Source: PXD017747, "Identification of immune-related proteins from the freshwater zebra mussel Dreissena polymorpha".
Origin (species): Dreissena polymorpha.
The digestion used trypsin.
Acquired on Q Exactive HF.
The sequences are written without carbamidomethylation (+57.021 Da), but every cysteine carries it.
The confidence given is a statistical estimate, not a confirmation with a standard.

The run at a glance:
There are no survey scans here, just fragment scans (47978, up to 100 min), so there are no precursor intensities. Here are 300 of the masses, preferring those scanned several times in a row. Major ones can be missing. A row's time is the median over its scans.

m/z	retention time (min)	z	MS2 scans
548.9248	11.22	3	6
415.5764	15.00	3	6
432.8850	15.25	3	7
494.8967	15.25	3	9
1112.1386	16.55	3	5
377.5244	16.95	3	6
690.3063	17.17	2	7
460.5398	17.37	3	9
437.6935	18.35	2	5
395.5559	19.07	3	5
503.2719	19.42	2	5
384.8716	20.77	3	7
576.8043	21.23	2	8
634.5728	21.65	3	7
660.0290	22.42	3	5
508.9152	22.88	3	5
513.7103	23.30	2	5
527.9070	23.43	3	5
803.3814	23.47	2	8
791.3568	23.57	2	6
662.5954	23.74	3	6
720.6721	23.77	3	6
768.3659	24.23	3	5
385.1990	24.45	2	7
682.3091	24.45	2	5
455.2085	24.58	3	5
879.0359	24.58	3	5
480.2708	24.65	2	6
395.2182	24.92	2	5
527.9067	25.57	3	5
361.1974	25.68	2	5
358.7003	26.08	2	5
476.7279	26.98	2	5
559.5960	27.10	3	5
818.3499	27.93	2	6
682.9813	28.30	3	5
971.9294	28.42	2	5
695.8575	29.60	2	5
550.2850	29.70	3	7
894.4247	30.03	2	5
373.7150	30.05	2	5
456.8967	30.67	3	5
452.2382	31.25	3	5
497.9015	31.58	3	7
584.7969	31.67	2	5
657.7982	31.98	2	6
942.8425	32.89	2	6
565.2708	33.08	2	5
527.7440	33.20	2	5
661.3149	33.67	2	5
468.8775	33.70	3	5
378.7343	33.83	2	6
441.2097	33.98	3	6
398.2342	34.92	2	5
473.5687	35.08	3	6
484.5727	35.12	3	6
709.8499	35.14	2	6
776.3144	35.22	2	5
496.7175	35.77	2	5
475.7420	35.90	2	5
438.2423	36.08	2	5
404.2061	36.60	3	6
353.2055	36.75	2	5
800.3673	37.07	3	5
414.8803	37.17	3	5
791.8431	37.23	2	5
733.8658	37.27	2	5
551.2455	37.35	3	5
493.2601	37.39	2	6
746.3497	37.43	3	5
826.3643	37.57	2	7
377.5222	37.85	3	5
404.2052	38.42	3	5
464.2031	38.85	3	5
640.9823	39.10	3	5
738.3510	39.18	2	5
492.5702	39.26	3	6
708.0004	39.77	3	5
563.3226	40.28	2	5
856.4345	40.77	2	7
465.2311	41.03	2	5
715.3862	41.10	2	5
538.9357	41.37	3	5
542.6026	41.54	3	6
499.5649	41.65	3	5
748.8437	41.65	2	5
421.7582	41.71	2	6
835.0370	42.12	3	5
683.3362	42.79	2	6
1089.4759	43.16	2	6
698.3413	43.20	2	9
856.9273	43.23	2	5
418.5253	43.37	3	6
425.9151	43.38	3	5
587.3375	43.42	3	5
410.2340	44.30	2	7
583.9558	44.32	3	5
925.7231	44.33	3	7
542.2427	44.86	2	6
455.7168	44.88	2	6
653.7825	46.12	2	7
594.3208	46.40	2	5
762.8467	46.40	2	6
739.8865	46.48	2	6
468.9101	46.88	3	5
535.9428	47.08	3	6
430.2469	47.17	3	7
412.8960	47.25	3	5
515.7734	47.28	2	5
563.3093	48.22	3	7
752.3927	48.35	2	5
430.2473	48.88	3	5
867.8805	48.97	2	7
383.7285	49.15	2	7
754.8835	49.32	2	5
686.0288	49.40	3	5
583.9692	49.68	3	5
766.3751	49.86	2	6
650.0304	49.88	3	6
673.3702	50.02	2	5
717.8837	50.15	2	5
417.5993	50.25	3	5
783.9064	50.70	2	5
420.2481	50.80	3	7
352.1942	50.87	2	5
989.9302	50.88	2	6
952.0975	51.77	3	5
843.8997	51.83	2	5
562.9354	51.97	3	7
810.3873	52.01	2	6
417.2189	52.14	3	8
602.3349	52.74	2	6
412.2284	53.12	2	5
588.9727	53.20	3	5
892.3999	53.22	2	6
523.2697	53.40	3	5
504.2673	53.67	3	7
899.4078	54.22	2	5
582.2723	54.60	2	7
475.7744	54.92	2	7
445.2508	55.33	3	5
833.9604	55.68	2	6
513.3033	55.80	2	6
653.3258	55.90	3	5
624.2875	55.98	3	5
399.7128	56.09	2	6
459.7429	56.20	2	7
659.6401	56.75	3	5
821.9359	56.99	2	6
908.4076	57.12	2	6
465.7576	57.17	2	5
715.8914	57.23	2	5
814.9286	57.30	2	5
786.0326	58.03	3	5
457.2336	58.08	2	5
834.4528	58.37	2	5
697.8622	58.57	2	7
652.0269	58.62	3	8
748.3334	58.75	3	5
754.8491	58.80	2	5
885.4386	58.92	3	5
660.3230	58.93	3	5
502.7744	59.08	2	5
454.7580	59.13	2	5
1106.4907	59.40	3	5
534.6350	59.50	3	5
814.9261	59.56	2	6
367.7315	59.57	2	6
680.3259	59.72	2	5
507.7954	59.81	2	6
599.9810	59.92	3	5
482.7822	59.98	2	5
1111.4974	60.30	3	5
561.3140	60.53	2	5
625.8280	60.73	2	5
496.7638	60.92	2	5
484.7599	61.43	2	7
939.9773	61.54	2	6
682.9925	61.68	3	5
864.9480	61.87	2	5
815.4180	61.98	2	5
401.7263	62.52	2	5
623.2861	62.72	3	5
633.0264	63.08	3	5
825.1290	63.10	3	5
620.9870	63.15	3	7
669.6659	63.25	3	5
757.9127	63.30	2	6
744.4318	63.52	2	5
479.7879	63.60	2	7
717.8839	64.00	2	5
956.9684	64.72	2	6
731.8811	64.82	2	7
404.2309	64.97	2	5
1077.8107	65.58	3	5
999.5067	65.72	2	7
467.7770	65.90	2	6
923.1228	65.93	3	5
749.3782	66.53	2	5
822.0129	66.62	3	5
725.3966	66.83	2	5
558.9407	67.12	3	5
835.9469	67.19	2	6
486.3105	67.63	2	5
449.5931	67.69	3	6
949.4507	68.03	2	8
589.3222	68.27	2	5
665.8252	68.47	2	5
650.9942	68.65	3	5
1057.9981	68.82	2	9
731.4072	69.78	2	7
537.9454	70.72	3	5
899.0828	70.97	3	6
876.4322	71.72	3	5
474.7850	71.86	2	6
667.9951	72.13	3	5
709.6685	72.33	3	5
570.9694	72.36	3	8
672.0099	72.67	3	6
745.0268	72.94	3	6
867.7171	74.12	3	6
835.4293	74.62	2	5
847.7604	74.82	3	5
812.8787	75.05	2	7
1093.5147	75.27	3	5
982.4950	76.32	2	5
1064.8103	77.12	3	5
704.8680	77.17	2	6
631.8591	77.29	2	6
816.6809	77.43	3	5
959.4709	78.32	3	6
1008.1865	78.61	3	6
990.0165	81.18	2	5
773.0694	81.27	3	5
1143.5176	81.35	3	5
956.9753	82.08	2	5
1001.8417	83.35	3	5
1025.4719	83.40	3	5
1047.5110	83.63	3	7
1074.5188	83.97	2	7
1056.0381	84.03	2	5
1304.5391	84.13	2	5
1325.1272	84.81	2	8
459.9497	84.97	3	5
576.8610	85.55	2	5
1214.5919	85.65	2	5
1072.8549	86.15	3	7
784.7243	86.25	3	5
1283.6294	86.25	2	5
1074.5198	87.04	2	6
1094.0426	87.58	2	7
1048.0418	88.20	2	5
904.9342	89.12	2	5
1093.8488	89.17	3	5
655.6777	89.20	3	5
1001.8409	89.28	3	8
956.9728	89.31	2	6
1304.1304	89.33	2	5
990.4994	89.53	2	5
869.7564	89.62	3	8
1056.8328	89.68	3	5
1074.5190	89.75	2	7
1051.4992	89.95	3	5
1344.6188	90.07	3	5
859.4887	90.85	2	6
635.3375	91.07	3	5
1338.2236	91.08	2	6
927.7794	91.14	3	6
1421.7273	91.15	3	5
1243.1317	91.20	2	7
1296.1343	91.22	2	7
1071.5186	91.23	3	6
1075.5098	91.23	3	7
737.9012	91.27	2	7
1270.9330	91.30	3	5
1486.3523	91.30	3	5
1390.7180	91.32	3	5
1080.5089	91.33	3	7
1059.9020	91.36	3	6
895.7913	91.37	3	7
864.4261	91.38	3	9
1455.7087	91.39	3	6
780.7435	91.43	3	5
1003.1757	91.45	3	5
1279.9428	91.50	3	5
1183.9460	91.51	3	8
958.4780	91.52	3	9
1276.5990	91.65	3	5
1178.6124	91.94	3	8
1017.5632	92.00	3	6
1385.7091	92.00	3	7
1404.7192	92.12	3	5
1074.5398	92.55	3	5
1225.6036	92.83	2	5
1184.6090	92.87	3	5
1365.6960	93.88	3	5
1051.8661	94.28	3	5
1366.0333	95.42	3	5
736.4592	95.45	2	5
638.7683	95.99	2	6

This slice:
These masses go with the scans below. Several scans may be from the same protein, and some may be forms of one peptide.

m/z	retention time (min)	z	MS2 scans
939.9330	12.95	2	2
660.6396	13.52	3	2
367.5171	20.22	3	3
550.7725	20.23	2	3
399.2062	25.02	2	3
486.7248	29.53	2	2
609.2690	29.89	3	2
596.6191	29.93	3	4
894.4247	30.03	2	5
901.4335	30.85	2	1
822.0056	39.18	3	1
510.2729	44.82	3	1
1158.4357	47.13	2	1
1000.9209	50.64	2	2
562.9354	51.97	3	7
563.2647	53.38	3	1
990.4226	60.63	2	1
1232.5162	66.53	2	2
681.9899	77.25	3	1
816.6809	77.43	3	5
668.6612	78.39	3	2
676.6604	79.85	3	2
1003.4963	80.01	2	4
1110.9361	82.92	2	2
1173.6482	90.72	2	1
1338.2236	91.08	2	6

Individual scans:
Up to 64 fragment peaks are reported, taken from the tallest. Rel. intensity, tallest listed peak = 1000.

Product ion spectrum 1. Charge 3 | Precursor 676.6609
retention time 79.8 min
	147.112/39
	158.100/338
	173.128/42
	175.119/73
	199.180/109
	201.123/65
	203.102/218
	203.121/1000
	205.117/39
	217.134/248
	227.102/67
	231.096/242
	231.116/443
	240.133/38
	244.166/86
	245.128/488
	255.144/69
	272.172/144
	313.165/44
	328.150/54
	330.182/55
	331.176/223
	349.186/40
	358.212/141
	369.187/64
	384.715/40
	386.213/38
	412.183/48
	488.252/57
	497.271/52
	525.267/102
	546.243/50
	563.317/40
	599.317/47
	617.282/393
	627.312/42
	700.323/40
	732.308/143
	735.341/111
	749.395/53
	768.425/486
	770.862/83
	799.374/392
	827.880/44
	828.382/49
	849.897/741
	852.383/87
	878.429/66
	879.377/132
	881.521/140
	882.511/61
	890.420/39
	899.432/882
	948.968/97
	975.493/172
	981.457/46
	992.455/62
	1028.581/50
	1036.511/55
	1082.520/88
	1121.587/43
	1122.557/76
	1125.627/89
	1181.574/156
Peak assignments: y1 175.119, y2 272.172, y3 386.213, y4 546.243, y5 617.282, y6 732.308, y7 879.377, y8 992.455, y13++ 735.341, y14++ 770.862, y15++ 799.374, y16++ 849.897, y17++ 899.432, y18++ 948.968, b2 231.116, b3 330.182, b5 488.252, b9 852.383, b11 1036.511, y2-NH3 255.144, y3-NH3 369.187, y17-H2O++ 890.420, a2 203.121, int VT-CO 173.128, int VT 201.123
ID: MVVTGAAAEIALFDACNPR plus a sodium ion in place of a proton (+21.982 Da), site not determined - 0.90

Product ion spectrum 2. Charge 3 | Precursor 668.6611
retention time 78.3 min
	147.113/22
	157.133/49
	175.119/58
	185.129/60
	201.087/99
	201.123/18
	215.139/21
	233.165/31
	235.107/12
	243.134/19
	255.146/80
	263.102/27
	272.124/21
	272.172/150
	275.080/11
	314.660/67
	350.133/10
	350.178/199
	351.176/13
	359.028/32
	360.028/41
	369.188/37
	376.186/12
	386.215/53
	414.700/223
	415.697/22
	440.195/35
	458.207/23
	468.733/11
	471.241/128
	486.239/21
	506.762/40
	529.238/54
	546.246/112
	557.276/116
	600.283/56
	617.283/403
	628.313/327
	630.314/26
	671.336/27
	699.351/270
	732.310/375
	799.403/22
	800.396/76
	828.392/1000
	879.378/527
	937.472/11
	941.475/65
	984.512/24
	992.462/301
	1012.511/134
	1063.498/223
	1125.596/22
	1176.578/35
Compared with scan 1, the neutral mass is about 24.00 Da lighter. The peaks in common include that scan's y1, y2, y3, y4, y5, y6, y7 and y8. Shifted by that mass: that scan's b9 to 828.392, b11 to 1012.511.
Peak assignments: y1 175.119, y2 272.172, y3 386.215, y4 546.246, y5 617.283, y6 732.310, y7 879.378, y7++ 440.195, y8 992.462, y9 1063.498, y10 1176.578, b5 486.239, b6 557.276, b7 628.313, b8 699.351, b9 828.392, b10 941.475, b11 1012.511, b12 1125.596, y2-NH3 255.146, y3-NH3 369.188, a9 800.396, a11 984.512, int IA-CO 157.133, int IA 185.129, int AE 201.087, int EI-CO 215.139, int FD-CO 235.107, int EI 243.134, int FD 263.102, int AAE 272.124, int CN 275.080, int LFD 376.186
ID: M(ox)VVT(-h2o)GAAAEIALFDACNPR - 0.85 or another sequence or form - 0.15

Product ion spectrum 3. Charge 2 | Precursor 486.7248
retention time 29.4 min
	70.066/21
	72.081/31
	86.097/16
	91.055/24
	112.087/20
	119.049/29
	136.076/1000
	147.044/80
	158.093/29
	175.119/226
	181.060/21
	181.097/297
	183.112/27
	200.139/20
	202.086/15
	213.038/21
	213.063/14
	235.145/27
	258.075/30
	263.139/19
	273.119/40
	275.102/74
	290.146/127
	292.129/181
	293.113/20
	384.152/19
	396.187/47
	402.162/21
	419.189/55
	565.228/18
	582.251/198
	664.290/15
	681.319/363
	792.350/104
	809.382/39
Peak assignments: y1 175.119, y2 290.146, y3 419.189, y4 582.251, y5 681.319, y6 809.382, b2 292.129, y1-NH3 158.093, y2-NH3 273.119, y3-NH3 402.162, y4-NH3 565.228, y5-NH3 664.290, y6-NH3 792.350, y6-H2O++ 396.187, b2-NH3 275.102, int VY-CO 235.145, int VY 263.139, int YE 293.113, immonium V 72.081, immonium R-NH3 112.087, immonium Y 136.076
ID: YQVYEDR - 0.99

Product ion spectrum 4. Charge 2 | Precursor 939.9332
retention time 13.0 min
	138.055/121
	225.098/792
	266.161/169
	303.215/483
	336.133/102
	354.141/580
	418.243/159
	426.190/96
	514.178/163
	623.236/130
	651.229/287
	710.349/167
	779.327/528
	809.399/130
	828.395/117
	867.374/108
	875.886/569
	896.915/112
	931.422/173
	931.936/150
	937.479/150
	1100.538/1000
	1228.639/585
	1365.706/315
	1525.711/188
Peak assignments: y2 303.215, y3 418.243, y5 710.349, y7 937.479, y8 1100.538, y9 1228.639, y10 1365.706, y11 1525.711, b2 225.098, b3 354.141, b4 514.178, b5 651.229, b6 779.327, b3-H2O 336.133, a5 623.236, precursor-NH3++ 931.422, int HK 266.161, int CHK 426.190
ID: SHECHKYQVYEDRK - 0.99

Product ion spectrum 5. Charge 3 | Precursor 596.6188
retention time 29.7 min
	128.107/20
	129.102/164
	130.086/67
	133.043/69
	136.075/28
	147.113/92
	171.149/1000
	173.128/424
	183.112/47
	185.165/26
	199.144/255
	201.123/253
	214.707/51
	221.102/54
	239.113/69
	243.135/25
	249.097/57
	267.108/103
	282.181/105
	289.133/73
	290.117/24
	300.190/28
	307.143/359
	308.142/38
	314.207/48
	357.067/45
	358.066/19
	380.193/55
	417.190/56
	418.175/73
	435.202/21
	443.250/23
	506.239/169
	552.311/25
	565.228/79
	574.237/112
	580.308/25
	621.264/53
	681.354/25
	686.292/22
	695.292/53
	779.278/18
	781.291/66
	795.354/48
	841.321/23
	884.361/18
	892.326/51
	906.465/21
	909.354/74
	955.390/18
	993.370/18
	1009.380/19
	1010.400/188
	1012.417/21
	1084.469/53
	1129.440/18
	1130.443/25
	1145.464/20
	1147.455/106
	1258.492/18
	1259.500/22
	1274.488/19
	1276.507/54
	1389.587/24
Peak assignments: y1 147.113, y2 307.143, y3 435.202, y4 506.239, y5 621.264, y6 781.291, y7 909.354, y8 1010.400, y9 1147.455, y9++ 574.237, y10 1276.507, y11 1389.587, y11++ 695.292, y13++ 795.354, b2 199.144, b3 300.190, y1-H2O 129.102, y1-NH3 130.086, y2-H2O 289.133, y2-NH3 290.117, y3-H2O 417.190, y3-NH3 418.175, y7-NH3 892.326, y8-NH3 993.370, y9-H2O 1129.440, y9-NH3 1130.443, y9-H2O++ 565.228, y10-H2O 1258.492, y11-H2O++ 686.292, b3-H2O 282.181, a2 171.149, int VT-CO 173.128, int VT-H2O 183.112, int VT 201.123, int HT-H2O 221.102, int HT 239.113, int IE 243.135, int EH-H2O 249.097, int EH 267.108, int TVI 314.207, int IEH 380.193, int TVIE 443.250, immonium C(cam) 133.043, y10-H2O isotope 1259.500
ID: VVTVIEHTQCDAQCK - 0.99

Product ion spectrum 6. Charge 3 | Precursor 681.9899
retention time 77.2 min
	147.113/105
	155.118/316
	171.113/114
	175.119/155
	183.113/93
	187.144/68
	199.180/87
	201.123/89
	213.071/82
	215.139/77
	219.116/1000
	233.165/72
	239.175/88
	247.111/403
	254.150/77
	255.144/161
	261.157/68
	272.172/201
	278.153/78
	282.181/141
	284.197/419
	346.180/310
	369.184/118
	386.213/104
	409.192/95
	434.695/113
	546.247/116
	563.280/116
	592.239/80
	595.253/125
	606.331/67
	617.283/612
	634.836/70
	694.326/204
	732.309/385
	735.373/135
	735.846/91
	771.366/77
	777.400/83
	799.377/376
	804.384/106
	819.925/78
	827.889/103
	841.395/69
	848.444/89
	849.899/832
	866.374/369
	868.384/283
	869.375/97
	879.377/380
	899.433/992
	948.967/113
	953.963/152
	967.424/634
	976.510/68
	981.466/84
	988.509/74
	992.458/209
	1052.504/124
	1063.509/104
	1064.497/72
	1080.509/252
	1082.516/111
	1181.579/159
Against scan 1, the neutral mass is about 15.99 Da heavier. The peaks in common include scan 1's y5, y6, y7, y8, y15++, y16++, y17++ and y18++. Shifted by that mass: that scan's b9 to 868.384, b11 to 1052.504.
Peak assignments: y1 175.119, y2 272.172, y3 386.213, y4 546.247, y5 617.283, y6 732.309, y7 879.377, y8 992.458, y9 1063.509, y15++ 799.377, y16++ 849.899, y17++ 899.433, y18++ 948.967, b2 247.111, b3 346.180, b9 868.384, b10 981.466, b11 1052.504, y2-NH3 255.144, y3-NH3 369.184, y16-NH3++ 841.395, b2-CH4SO 183.113, b3-CH4SO 282.181, b9-CH4SO 804.384, b11-CH4SO 988.509, a2 219.116, int VT 201.123
ID: M(ox)VVTGAAAEIALFDACNPR, carrying a sodium ion in place of a proton (+21.982 Da) at an undetermined site - 0.90

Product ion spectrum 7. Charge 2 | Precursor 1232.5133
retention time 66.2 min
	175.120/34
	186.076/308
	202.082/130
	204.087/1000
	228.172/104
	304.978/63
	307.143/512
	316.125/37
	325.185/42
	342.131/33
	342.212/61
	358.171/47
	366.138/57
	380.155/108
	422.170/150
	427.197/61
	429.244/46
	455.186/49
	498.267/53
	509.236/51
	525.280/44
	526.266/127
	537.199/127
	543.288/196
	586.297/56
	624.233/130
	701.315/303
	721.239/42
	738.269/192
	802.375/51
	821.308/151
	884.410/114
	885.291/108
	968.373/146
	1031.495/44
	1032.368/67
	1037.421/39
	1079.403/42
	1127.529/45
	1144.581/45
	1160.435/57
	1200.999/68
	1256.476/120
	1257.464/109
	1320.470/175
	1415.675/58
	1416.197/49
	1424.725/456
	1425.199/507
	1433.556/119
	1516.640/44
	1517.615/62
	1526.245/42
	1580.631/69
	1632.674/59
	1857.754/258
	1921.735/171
Peak assignments: y2 307.143, y3 422.170, y4 537.199, y5 624.233, y6 738.269, y7 885.291, y8 1032.368, y9 1160.435, y10 1320.470, y11 1433.556, y12 1580.631, y15 1921.735, b2 228.172, b3 342.212, b4 429.244, b5 543.288, b8 884.410, b9 1031.495, b10 1144.581, y6-NH3 721.239, y7-CH4SO 821.308, y8-CH4SO 968.373, b3-NH3 325.185, b5-H2O 525.280, b5-NH3 526.266, b10-NH3 1127.529, int NSN 316.125, int PED 342.131
ID: VKNSNPEDFLCQFM(ox)NSDDCK - 0.99

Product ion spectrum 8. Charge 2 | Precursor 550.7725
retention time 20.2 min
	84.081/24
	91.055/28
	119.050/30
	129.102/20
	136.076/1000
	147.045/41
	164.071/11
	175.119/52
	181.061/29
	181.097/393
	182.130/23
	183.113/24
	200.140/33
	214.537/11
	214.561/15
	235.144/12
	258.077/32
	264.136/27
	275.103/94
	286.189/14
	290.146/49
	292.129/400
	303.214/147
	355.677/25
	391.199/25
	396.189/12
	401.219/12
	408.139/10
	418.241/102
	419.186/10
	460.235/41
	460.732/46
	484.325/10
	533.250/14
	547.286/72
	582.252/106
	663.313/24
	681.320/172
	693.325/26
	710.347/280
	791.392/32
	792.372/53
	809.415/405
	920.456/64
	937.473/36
Relative to scan 3, the neutral mass is about 128.10 Da heavier. Recurring here: that scan's b2. Moved by the same mass: scan 3's y1 to 303.214 (y2 here), y2 to 418.241 (y3 here), y3 to 547.286 (y4 here), y4 to 710.347 (y5 here), y5 to 809.415 (y6 here).
Peak assignments: y2 303.214, y3 418.241, y4 547.286, y5 710.347, y5++ 355.677, y6 809.415, y7 937.473, b2 292.129, b3 391.199, y1-H2O 129.102, y2-NH3 286.189, y3-NH3 401.219, y5-NH3 693.325, y7-H2O++ 460.235, y7-NH3++ 460.732, b2-NH3 275.103, a2 264.136, int YED 408.139, immonium K-NH3 84.081, immonium Y 136.076
ID: YQVYEDRK - 0.99

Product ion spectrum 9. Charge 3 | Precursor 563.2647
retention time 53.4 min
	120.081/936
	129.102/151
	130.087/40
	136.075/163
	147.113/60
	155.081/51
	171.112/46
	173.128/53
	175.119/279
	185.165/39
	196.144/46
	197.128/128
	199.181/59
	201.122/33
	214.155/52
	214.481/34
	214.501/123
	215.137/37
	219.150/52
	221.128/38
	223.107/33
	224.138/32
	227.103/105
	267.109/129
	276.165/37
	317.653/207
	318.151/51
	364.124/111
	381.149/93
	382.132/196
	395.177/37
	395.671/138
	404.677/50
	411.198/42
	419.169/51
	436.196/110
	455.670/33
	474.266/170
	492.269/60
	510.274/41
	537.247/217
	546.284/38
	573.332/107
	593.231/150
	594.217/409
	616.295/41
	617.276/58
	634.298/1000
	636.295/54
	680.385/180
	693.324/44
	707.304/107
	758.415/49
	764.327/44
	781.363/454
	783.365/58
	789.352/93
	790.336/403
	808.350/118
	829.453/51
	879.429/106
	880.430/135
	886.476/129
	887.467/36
Peak assignments: y1 175.119, y2 276.165, y3 436.196, y4 537.247, y5 634.298, y5++ 317.653, y6 781.363, y7 880.430, b2 267.109, b3 382.132, b5 594.217, b6 707.304, b7 808.350, b7++ 404.677, y3-NH3 419.169, y5-H2O 616.295, y5-NH3 617.276, y6-NH3 764.327, b3-H2O 364.124, b7-H2O 790.336, b7-H2O++ 395.671, int TV-CO 173.128, int IT-H2O 197.128, int TV 201.122, int IT 215.137, immonium F 120.081
ID: HQ(deam)DPDITVFPTCTR - 0.98

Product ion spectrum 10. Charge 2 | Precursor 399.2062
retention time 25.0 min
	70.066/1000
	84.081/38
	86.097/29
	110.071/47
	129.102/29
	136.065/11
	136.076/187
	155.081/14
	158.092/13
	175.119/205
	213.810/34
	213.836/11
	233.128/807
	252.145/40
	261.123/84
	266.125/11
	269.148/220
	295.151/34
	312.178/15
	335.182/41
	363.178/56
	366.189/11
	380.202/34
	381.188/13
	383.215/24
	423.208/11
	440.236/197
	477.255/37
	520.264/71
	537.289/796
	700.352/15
Peak assignments: y1 175.119, y2 312.178, y3 383.215, y4 440.236, y5 537.289, y5++ 269.148, y6 700.352, b2 261.123, y1-NH3 158.092, y2-NH3 295.151, y3-NH3 366.189, y4-NH3 423.208, y5-NH3 520.264, a2 233.128, int PG 155.081, int GAH 266.125, int PGAH 363.178, immonium P 70.066, immonium H 110.071, immonium Y 136.076
ID: PYPGAHR - 0.99

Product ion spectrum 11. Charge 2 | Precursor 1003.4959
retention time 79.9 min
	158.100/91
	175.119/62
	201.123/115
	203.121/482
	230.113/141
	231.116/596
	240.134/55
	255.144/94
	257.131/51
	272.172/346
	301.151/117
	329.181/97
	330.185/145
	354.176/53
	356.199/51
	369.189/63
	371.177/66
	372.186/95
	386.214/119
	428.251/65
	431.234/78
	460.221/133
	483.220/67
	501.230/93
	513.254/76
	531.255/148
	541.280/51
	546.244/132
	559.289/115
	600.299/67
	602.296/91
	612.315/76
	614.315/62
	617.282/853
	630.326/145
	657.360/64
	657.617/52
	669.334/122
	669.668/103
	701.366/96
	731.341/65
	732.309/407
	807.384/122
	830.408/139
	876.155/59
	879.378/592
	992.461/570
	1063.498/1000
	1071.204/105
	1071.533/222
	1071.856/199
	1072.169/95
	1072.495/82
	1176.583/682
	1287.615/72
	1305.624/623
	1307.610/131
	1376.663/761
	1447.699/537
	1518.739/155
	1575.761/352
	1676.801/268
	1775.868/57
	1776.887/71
Compared with scan 1, the neutral mass is about 21.98 Da lighter. Recurring here: that scan's y1, y2, y3, y4, y5, y6, y7 and y8. Moved by the same mass: that scan's b9 to 830.408.
Peak assignments: y1 175.119, y2 272.172, y3 386.214, y4 546.244, y5 617.282, y6 732.309, y7 879.378, y8 992.461, y9 1063.498, y10 1176.583, y11 1305.624, y12 1376.663, y13 1447.699, y14 1518.739, y15 1575.761, y16 1676.801, y17 1775.868, b2 231.116, b3 330.185, b4 431.234, b6 559.289, b7 630.326, b8 701.366, b9 830.408, y2-NH3 255.144, y3-NH3 369.189, y11-H2O 1287.615, b6-H2O 541.280, b7-H2O 612.315, a2 203.121, int VT 201.123, int TGA 230.113, int TGAA 301.151, int VTGA 329.181
ID: MVVTGAAAEIALFDACNPR - 0.99

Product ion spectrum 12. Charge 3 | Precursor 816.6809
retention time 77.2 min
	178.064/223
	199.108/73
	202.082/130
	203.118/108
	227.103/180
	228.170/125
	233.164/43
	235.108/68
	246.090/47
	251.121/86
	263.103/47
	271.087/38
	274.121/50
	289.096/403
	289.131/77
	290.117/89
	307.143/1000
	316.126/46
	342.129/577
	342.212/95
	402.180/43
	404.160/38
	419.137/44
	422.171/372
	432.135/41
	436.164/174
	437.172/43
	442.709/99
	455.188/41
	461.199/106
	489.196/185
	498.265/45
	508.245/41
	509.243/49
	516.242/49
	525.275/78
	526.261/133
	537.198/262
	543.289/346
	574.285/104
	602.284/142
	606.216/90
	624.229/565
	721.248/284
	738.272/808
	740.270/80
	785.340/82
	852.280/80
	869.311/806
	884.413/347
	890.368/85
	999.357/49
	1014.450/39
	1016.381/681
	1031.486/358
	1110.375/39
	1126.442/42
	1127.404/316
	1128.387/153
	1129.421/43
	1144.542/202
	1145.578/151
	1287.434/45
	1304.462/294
Compared with scan 7, the neutral mass is about 15.99 Da lighter. Recurring here: that scan's b5, b8, b9, y2, y3, y4, y5 and y6. Shifted by that mass: scan 7's y7 to 869.311, y8 to 1016.381, y10 to 1304.462.
Peak assignments: y2 307.143, y3 422.171, y4 537.198, y5 624.229, y6 738.272, y7 869.311, y8 1016.381, y10 1304.462, b2 228.170, b3 342.212, b5 543.289, b8 884.413, b8++ 442.709, b9 1031.486, b9++ 516.242, y2-H2O 289.131, y2-NH3 290.117, y3-H2O 404.160, y5-H2O 606.216, y6-NH3 721.248, y7-NH3 852.280, y8-NH3 999.357, y9-NH3 1127.404, y10-NH3 1287.434, b5-H2O 525.275, b5-NH3 526.261, b9-NH3 1014.450, int PE-CO 199.108, int NS 202.082, int PE 227.103, int DF-CO 235.108, int MN 246.090, int DF 263.103, int LC 274.121, int CQ 289.096, int NSN 316.126, int PED 342.129, int LCQ 402.180, int NSDD 432.135, int CQF 436.164, int PEDF 489.196, int PEDFL 602.284
ID: VKNSNPEDFLCQFMNSDDCK - 0.99

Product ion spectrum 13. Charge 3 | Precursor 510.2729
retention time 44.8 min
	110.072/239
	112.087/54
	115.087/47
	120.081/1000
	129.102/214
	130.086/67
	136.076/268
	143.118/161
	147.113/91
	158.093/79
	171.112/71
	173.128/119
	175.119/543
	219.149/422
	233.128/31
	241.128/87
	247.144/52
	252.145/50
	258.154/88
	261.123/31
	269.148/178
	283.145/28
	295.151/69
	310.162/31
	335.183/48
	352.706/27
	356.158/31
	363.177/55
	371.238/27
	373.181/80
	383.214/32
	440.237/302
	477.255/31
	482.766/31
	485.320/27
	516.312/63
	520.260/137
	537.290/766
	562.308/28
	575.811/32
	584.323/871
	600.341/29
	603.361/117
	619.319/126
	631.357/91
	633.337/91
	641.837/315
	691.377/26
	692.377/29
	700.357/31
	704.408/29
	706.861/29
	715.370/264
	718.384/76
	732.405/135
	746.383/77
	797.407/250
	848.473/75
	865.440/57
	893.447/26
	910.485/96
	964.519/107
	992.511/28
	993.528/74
Against scan 10, the neutral mass is about 731.40 Da heavier. Shared peaks include that scan's y1, y3, y4, y5, y5++ and y6. Shifted by that mass: scan 10's b2 to 992.511 (b8 here).
Peak assignments: y1 175.119, y3 383.214, y4 440.237, y5 537.290, y5++ 269.148, y6 700.357, y7 797.407, y8 910.485, y10++ 584.323, y11++ 641.837, y12++ 715.370, b2 247.144, b5 619.319, b5++ 310.162, b6 732.405, b8 992.511, y1-NH3 158.093, y2-NH3 295.151, y5-NH3 520.260, y10-NH3++ 575.811, y12-NH3++ 706.861, a2 219.149, a6 704.408, a8 964.519, int PY-CO 233.128, int TR 258.154, int PY 261.123, int PGAH 363.177, int TRL 371.238, int DTR 373.181, immonium H 110.072, immonium R-NH3 112.087, immonium F 120.081, immonium Y 136.076
ID: VFDTRLPYPGAHR - 0.99

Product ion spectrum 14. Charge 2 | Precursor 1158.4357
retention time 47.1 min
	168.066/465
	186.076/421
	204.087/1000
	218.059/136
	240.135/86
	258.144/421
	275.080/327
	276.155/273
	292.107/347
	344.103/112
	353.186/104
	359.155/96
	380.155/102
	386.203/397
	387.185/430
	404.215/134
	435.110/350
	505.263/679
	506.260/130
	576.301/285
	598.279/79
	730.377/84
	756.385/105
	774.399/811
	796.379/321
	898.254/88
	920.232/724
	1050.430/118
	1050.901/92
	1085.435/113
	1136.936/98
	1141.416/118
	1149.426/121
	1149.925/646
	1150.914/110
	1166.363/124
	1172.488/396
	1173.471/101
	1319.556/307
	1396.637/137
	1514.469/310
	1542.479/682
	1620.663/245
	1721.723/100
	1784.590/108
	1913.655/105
Peak assignments: y2 276.155, y3 404.215, y4 505.263, y5 576.301, y7 774.399, y9 1085.435, y10 1172.488, y11 1319.556, y14 1620.663, y15 1721.723, b2 218.059, b3 275.080, b4 435.110, b8 898.254, b13 1542.479, y2-H2O 258.144, y3-H2O 386.203, y3-NH3 387.185, y7-H2O 756.385, a13 1514.469, precursor-H2O++ 1149.426, precursor-NH3++ 1149.925, int TQE 359.155
ID: CGGCCTSDVFSCEPTATQEK and a sodium ion in place of a proton (+21.982 Da), position not fixed by the fragments - 0.90

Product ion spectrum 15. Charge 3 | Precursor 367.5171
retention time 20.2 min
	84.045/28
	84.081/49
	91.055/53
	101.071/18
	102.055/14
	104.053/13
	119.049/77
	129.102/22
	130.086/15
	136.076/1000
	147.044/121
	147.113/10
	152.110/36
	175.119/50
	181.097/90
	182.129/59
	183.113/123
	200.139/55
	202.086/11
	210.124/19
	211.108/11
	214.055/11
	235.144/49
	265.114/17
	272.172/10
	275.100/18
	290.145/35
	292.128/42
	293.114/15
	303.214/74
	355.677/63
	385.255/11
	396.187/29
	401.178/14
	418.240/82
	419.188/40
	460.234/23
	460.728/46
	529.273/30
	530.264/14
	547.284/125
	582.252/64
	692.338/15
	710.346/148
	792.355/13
Same neutral mass as scan 8, at another charge and at about the same time. The peaks in common include that scan's b2, y2, y3, y4, y5 and y5++.
Peak assignments: y1 147.113, y2 303.214, y2++ 152.110, y3 418.240, y4 547.284, y5 710.346, y5++ 355.677, b2 292.128, y1-H2O 129.102, y1-NH3 130.086, y4-H2O 529.273, y5-H2O 692.338, y7-H2O++ 460.234, y7-NH3++ 460.728, b2-NH3 275.100, int YE 293.114, int EDR 401.178, immonium E-H2O 84.045, immonium K-NH3 84.081, immonium Q 101.071, immonium E 102.055, immonium Y 136.076
ID: YQVYEDRK - 0.99

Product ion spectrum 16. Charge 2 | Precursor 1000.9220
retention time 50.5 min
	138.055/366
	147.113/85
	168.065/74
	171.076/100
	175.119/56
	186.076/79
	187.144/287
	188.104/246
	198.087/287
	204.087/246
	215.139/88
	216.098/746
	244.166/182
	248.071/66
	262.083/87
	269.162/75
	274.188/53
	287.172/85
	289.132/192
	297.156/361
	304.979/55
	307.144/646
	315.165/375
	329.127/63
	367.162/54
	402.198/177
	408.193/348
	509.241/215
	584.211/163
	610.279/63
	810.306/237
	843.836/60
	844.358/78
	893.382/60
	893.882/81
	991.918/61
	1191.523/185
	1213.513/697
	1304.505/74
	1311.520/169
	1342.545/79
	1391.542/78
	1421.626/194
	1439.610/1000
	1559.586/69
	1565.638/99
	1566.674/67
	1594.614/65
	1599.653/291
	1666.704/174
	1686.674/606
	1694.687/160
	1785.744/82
Peak assignments: y1 147.113, y2 307.144, y3 408.193, y4 509.241, y5 610.279, y10 1191.523, y11 1342.545, y12 1439.610, y13 1599.653, y14 1686.674, y14++ 843.836, y15 1785.744, y15++ 893.382, b2 216.098, b3 315.165, b4 402.198, b7 810.306, b11 1304.505, b12 1391.542, b15 1694.687, y2-H2O 289.132, y12-H2O 1421.626, b2-H2O 198.087, b3-H2O 297.156, a2 188.104, a3 287.172, a15 1666.704, precursor-H2O++ 991.918, int SC 248.071, int TC 262.083, y15++ isotope 893.882
ID: NTVSCPEPSYFSTTTCK and a sodium ion in place of a proton (+21.982 Da), position not fixed by the fragments - 0.90

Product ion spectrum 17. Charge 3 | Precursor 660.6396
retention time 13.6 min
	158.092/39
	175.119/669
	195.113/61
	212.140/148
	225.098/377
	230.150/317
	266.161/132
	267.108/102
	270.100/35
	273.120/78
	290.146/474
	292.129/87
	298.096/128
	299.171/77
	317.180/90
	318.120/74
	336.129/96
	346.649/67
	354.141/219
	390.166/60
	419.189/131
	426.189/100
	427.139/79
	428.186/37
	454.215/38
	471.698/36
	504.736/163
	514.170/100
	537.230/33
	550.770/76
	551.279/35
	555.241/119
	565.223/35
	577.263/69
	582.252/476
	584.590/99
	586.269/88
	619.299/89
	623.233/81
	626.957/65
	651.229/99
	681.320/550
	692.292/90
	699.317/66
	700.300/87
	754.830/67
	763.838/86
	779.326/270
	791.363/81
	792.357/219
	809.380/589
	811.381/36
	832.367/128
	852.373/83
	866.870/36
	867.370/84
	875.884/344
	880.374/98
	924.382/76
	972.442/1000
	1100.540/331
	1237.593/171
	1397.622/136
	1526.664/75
Relative to scan 3, this peptide measures about 1007.46 Da heavier. The peaks in common include that scan's y1, y2, y3, y4, y5 and y6.
Peak assignments: y1 175.119, y2 290.146, y3 419.189, y4 582.252, y5 681.320, y6 809.380, y7 972.442, y8 1100.540, y8++ 550.770, y9 1237.593, y9++ 619.299, y10 1397.622, y10++ 699.317, y11 1526.664, y11++ 763.838, y12++ 832.367, y13++ 875.884, y14+++ 626.957, b2 230.150, b3 317.180, b7 880.374, b8++ 504.736, b9++ 586.269, y1-NH3 158.092, y2-NH3 273.120, y4-NH3 565.223, y6-H2O 791.363, y6-NH3 792.357, y11-H2O++ 754.830, y13-NH3++ 867.370, b2-H2O 212.140, b3-H2O 299.171, b9-H2O++ 577.263, a7 852.373, int SH 225.098, int HK 266.161, int HE 267.108, int CH-CO 270.100, int YQ 292.129, int CH 298.096, int SHE-H2O 336.129, int SHE 354.141, int CHK 426.189, int HEC 427.139, int SHEC 514.170
ID: TKSHECHKYQVYEDR - 0.99

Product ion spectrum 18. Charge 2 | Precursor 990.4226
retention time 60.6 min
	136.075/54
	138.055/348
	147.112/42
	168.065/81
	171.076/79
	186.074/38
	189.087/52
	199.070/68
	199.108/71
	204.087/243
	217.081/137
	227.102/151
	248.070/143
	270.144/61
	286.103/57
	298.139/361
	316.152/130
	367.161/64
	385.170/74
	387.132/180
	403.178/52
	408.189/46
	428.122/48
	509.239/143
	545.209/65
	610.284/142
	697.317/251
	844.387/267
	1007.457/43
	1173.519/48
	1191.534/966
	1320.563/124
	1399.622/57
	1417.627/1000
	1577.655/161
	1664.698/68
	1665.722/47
Against scan 16, the neutral mass is about 21.00 Da lighter. The peaks in common include that scan's y1, y3, y4, y5 and y10.
Peak assignments: y1 147.112, y3 408.189, y4 509.239, y5 610.284, y6 697.317, y7 844.387, y8 1007.457, y10 1191.534, y11 1320.563, y12 1417.627, y13 1577.655, y14 1664.698, b2 217.081, b3 316.152, b4 403.178, y10-H2O 1173.519, y12-H2O 1399.622, b2-H2O 199.070, b3-H2O 298.139, b4-H2O 385.170, b5-H2O 545.209, a2 189.087, int PE-CO 199.108, int PE 227.102, int SC 248.070, int CPE 387.132, immonium Y 136.075
ID: N(deam)TVSCPEPSYFSTTTCK - 0.98

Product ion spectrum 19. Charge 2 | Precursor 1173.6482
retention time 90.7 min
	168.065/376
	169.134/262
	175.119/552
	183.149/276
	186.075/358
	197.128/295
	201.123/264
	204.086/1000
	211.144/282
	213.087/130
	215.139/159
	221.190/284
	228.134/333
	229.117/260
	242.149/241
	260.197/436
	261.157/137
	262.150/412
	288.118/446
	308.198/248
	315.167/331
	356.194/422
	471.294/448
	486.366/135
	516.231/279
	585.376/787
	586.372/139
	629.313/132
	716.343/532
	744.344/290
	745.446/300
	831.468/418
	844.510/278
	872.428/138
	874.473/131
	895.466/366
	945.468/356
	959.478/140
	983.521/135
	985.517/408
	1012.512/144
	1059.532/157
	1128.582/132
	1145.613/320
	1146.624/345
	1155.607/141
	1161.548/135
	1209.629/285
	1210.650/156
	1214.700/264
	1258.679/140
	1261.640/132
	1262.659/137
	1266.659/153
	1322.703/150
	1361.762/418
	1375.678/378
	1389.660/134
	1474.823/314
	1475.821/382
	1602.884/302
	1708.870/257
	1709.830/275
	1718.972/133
Peak assignments: y2 260.197, y4 486.366, y7 745.446, y8 844.510, y11 1214.700, y12 1361.762, b3 288.118, b5 516.231, b6 629.313, b7 744.344, b8 872.428, b9 985.517, b11 1261.640, a7 716.343
ID: TGEIDLDKLFEQLVGSDLILK - 0.99

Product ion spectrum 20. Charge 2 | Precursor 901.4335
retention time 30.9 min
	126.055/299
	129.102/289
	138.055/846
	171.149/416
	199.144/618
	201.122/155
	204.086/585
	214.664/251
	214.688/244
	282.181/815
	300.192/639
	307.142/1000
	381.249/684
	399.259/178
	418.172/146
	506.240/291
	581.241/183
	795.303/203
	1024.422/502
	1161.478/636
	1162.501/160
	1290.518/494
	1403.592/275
Peak assignments: none made
ID: none found

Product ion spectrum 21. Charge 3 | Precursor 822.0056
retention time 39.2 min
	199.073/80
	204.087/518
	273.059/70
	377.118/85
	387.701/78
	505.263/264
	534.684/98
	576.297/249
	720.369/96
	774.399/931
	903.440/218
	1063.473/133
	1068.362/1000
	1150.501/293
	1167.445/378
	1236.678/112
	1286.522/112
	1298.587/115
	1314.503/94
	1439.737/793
Peak assignments: y4 505.263, y5 576.297, y7 774.399, y7++ 387.701, y8 903.440, y9 1063.473, y10 1150.501, b9 1068.362, b9++ 534.684, b10 1167.445, b11 1314.503
ID: RCGGCCTSD(me)VFSCEPTATQEK - 0.25 or R(me)CGGCCTSDVFSCEPTATQEK - 0.15 or another sequence or form - 0.60
The fragments leave the site open.

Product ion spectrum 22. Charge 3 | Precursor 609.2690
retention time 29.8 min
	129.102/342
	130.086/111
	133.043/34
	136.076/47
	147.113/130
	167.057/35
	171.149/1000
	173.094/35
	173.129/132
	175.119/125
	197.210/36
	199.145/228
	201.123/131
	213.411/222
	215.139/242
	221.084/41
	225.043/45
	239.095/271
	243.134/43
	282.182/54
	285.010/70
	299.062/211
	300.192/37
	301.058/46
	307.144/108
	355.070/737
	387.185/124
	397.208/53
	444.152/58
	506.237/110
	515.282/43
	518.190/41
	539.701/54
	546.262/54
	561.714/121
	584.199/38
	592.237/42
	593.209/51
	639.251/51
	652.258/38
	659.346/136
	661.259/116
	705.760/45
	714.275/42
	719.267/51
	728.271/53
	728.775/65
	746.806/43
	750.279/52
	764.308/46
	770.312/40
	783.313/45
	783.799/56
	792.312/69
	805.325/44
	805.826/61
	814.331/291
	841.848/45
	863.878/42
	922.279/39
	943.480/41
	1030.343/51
Against scan 5, the neutral mass is about 37.95 Da heavier. The peaks in common include scan 5's b2, b3, y1, y2 and y4. Moved by the same mass, divided by the ion's charge: that scan's y9++ to 593.209, y11++ to 714.275, y13++ to 814.331.
Peak assignments: y1 147.113, y2 307.144, y4 506.237, y9++ 593.209, y11++ 714.275, y13++ 814.331, b2 199.145, b3 300.192, y1-H2O 129.102, y1-NH3 130.086, y8-H2O 1030.343, y9-H2O++ 584.199, y11-NH3++ 705.760, y13-H2O++ 805.325, y13-NH3++ 805.826, b3-H2O 282.182, a2 171.149, immonium C(cam) 133.043
ID: VVTVIEHTQCDAQCK plus a calcium ion in place of two protons (+37.947 Da), site not determined - 0.90

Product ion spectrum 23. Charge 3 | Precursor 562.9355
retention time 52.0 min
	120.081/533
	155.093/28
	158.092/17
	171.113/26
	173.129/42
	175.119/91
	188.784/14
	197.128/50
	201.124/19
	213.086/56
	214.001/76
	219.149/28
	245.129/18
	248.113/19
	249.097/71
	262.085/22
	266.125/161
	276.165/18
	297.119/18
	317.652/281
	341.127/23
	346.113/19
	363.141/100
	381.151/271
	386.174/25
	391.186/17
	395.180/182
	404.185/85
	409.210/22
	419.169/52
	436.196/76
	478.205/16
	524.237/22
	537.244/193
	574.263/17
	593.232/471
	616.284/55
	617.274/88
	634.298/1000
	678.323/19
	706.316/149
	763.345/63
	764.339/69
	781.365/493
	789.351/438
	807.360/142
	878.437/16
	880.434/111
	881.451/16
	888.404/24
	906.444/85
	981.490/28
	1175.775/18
Against scan 9, this peptide measures about 0.99 Da lighter. Shared peaks include scan 9's y1, y2, y3, y4, y5, y5++, y6 and y7. Shifted by that mass: that scan's b2 to 266.125, b3 to 381.151, b5 to 593.232, b6 to 706.316, b7 to 807.360.
Peak assignments: y1 175.119, y2 276.165, y3 436.196, y4 537.244, y5 634.298, y5++ 317.652, y6 781.365, y6++ 391.186, y7 880.434, y8 981.490, b2 266.125, b3 381.151, b4 478.205, b5 593.232, b5++ 297.119, b6 706.316, b7 807.360, b7++ 404.185, y1-NH3 158.092, y3-NH3 419.169, y5-H2O 616.284, y5-NH3 617.274, y6-NH3 764.339, b2-H2O 248.113, b2-NH3 249.097, b3-H2O 363.141, b7-H2O 789.351, b7-H2O++ 395.180, a6 678.323, int TV-CO 173.129, int TV 201.124, int DP 213.086, int FP 245.129, int TC 262.085, immonium F 120.081
ID: HQDPDITVFPTCTR - 0.99

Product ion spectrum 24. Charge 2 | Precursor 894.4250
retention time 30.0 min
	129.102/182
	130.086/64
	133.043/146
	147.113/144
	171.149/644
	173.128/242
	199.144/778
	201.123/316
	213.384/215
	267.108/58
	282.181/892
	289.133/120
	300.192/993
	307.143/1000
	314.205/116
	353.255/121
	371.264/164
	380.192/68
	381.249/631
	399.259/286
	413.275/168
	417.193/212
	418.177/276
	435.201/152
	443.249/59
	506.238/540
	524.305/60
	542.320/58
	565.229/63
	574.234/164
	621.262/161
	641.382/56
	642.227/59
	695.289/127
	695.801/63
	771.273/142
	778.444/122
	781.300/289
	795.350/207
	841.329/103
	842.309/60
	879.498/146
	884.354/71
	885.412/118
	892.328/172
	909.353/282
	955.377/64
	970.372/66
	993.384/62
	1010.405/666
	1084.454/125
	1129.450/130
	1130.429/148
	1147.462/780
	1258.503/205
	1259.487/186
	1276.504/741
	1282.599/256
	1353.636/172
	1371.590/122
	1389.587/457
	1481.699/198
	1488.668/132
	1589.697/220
Same neutral mass as scan 5, in a different charge state and at about the same time. Shared peaks include that scan's y7, y8, y9, y9++, y10, y11, y11++ and y13++.
Peak assignments: y1 147.113, y2 307.143, y3 435.201, y4 506.238, y5 621.262, y6 781.300, y7 909.353, y8 1010.405, y9 1147.462, y9++ 574.234, y10 1276.504, y11 1389.587, y11++ 695.289, y12 1488.668, y13 1589.697, y13++ 795.350, b2 199.144, b3 300.192, b4 399.259, b6 641.382, b7 778.444, b8 879.498, b11 1282.599, b12 1353.636, b13 1481.699, y1-H2O 129.102, y1-NH3 130.086, y2-H2O 289.133, y3-H2O 417.193, y3-NH3 418.177, y7-NH3 892.328, y8-NH3 993.384, y9-H2O 1129.450, y9-NH3 1130.429, y9-H2O++ 565.229, y10-H2O 1258.503, y10-NH3 1259.487, y11-H2O 1371.590, b3-H2O 282.181, b4-H2O 381.249, a2 171.149, a4 371.264, precursor-H2O++ 885.412, int VT-CO 173.128, int VT 201.123, int EH 267.108, int TVI 314.205, int IEH 380.192, int VTVI 413.275, int TVIE 443.249, immonium C(cam) 133.043
ID: VVTVIEHTQCDAQCK - 0.99

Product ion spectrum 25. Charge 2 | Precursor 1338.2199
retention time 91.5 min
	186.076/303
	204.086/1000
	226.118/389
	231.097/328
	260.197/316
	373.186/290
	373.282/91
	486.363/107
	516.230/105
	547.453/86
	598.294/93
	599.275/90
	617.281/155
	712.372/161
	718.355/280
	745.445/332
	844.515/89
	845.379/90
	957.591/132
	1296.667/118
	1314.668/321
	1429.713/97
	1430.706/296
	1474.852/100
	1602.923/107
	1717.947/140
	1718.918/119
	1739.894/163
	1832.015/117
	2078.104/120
Against scan 19, this peptide measures about 329.14 Da heavier. Shared peaks include that scan's y2, y4, y7 and y8. Shifted by that mass: that scan's b5 to 845.379 (b8 here), b9 to 1314.668 (b12 here).
Peak assignments: y2 260.197, y3 373.282, y4 486.363, y7 745.445, y8 844.515, y9 957.591, y13 1474.852, y14 1602.923, y15 1717.947, b2 231.097, b6 617.281, b8 845.379, b12 1314.668, b6-H2O 599.275, b12-H2O 1296.667
ID: TEVTGEIDLDKLFEQLVGSDLILK - 0.99

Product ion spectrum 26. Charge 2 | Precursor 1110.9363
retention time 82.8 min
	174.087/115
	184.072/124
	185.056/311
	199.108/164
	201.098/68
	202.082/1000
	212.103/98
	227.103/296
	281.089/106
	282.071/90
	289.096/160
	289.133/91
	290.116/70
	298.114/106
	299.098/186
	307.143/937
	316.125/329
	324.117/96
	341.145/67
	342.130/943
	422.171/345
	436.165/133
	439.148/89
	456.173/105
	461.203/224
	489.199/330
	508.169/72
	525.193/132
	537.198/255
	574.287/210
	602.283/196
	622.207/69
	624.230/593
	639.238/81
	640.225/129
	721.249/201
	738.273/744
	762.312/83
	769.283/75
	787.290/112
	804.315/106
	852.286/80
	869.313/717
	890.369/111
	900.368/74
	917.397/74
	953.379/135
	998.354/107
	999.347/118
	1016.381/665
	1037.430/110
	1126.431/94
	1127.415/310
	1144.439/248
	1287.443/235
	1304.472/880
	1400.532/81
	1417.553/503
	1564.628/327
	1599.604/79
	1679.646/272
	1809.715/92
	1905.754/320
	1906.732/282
Compared with scan 12, this peptide measures about 227.16 Da lighter. Shared peaks include that scan's y2, y3, y4, y5, y6, y7, y8 and y10. Shifted by that mass: scan 12's b5 to 316.125 (b3 here), b9 to 804.315 (b7 here).
Peak assignments: y2 307.143, y3 422.171, y4 537.198, y5 624.230, y6 738.273, y7 869.313, y8 1016.381, y9 1144.439, y10 1304.472, y11 1417.553, y12 1564.628, y13 1679.646, y15 1905.754, y15++ 953.379, b2 202.082, b3 316.125, b7 804.315, b8 917.397, y2-H2O 289.133, y2-NH3 290.116, y6-NH3 721.249, y7-NH3 852.286, y8-NH3 999.347, y9-H2O 1126.431, y9-NH3 1127.415, y10-NH3 1287.443, y11-NH3 1400.532, b2-H2O 184.072, b2-NH3 185.056, b3-H2O 298.114, b3-NH3 299.098, b5-NH3 525.193, b6-H2O 639.238, b6-NH3 640.225, b7-NH3 787.290, b8-NH3 900.368, a2 174.087, int PE-CO 199.108, int NP 212.103, int PE 227.103, int CQ 289.096, int PED-H2O 324.117, int NPE 341.145, int PED 342.130, int CQF 436.165, int NPED 456.173, int PEDF 489.199, int PEDFL 602.283, int PEDFLC 762.312
ID: NSNPEDFLCQFMNSDDCK - 0.99

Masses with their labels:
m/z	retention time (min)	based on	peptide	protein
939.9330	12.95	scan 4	SHECHKYQVYEDRK	Platelet-derived growth factor (PDGF) family profile domain-containing protein (A0A9D4QTC7)
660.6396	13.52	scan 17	TKSHECHKYQVYEDR	Platelet-derived growth factor (PDGF) family profile domain-containing protein (A0A9D4QTC7)
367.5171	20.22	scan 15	YQVYEDRK	Platelet-derived growth factor (PDGF) family profile domain-containing protein (A0A9D4QTC7)
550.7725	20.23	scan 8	YQVYEDRK	Platelet-derived growth factor (PDGF) family profile domain-containing protein (A0A9D4QTC7)
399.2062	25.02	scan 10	PYPGAHR	Platelet-derived growth factor (PDGF) family profile domain-containing protein (A0A9D4QTC7)
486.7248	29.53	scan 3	YQVYEDR	Platelet-derived growth factor (PDGF) family profile domain-containing protein (A0A9D4QTC7)
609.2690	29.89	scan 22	VVTVIEHTQCDAQCK + a calcium ion in place of two protons (+37.947 Da) (site open)	Platelet-derived growth factor (PDGF) family profile domain-containing protein (A0A9D4QTC7)
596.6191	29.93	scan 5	VVTVIEHTQCDAQCK	Platelet-derived growth factor (PDGF) family profile domain-containing protein (A0A9D4QTC7)
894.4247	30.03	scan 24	VVTVIEHTQCDAQCK	Platelet-derived growth factor (PDGF) family profile domain-containing protein (A0A9D4QTC7)
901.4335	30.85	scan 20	unknown	-
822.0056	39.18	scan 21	RCGGCCTSD(me)VFSCEPTATQEK (only a guess)	Platelet-derived growth factor (PDGF) family profile domain-containing protein (A0A9D4QTC7), if the peptide is right
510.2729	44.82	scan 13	VFDTRLPYPGAHR	Platelet-derived growth factor (PDGF) family profile domain-containing protein (A0A9D4QTC7)
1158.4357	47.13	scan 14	CGGCCTSDVFSCEPTATQEK + a sodium ion in place of a proton (+21.982 Da) (site open)	Platelet-derived growth factor (PDGF) family profile domain-containing protein (A0A9D4QTC7)
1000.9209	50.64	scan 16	NTVSCPEPSYFSTTTCK plus a sodium ion in place of a proton (+21.982 Da), site not determined	Platelet-derived growth factor (PDGF) family profile domain-containing protein (A0A9D4QTC7)
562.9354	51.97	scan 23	HQDPDITVFPTCTR	Platelet-derived growth factor (PDGF) family profile domain-containing protein (A0A9D4QTC7)
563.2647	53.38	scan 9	HQ(deam)DPDITVFPTCTR	Platelet-derived growth factor (PDGF) family profile domain-containing protein (A0A9D4QTC7)
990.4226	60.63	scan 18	N(deam)TVSCPEPSYFSTTTCK	Platelet-derived growth factor (PDGF) family profile domain-containing protein (A0A9D4QTC7)
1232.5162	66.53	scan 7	VKNSNPEDFLCQFM(ox)NSDDCK	Platelet-derived growth factor (PDGF) family profile domain-containing protein (A0A9D4QTC7)
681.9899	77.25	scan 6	M(ox)VVTGAAAEIALFDACNPR with a sodium ion in place of a proton (+21.982 Da); the site is not settled	Platelet-derived growth factor (PDGF) family profile domain-containing protein (A0A9D4QTC7)
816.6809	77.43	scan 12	VKNSNPEDFLCQFMNSDDCK	Platelet-derived growth factor (PDGF) family profile domain-containing protein (A0A9D4QTC7)
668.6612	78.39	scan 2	M(ox)VVT(-h2o)GAAAEIALFDACNPR	Platelet-derived growth factor (PDGF) family profile domain-containing protein (A0A9D4QTC7)
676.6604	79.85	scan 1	MVVTGAAAEIALFDACNPR + a sodium ion in place of a proton (+21.982 Da) (site open)	Platelet-derived growth factor (PDGF) family profile domain-containing protein (A0A9D4QTC7)
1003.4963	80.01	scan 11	MVVTGAAAEIALFDACNPR	Platelet-derived growth factor (PDGF) family profile domain-containing protein (A0A9D4QTC7)
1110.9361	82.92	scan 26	NSNPEDFLCQFMNSDDCK	Platelet-derived growth factor (PDGF) family profile domain-containing protein (A0A9D4QTC7)
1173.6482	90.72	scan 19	TGEIDLDKLFEQLVGSDLILK	Platelet-derived growth factor (PDGF) family profile domain-containing protein (A0A9D4QTC7)
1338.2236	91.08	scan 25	TEVTGEIDLDKLFEQLVGSDLILK	Platelet-derived growth factor (PDGF) family profile domain-containing protein (A0A9D4QTC7)

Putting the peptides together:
- Scans 1, 2, 3, 4, 5, 6, 7, 8, 9, 10, 11, 12, 13, 14, 15, 16, 17, 18, 19, 22, 23, 24, 25 and 26: 15 peptides of Platelet-derived growth factor (PDGF) family profile domain-containing protein (DPMN_116218, A0A9D4QTC7). These scans cover residues 31-50, 66-84, 93-106, 110-129, 133-145, 153-183, 218-234 and 239-262 of its 363 residues. Scan 21 may belong here too.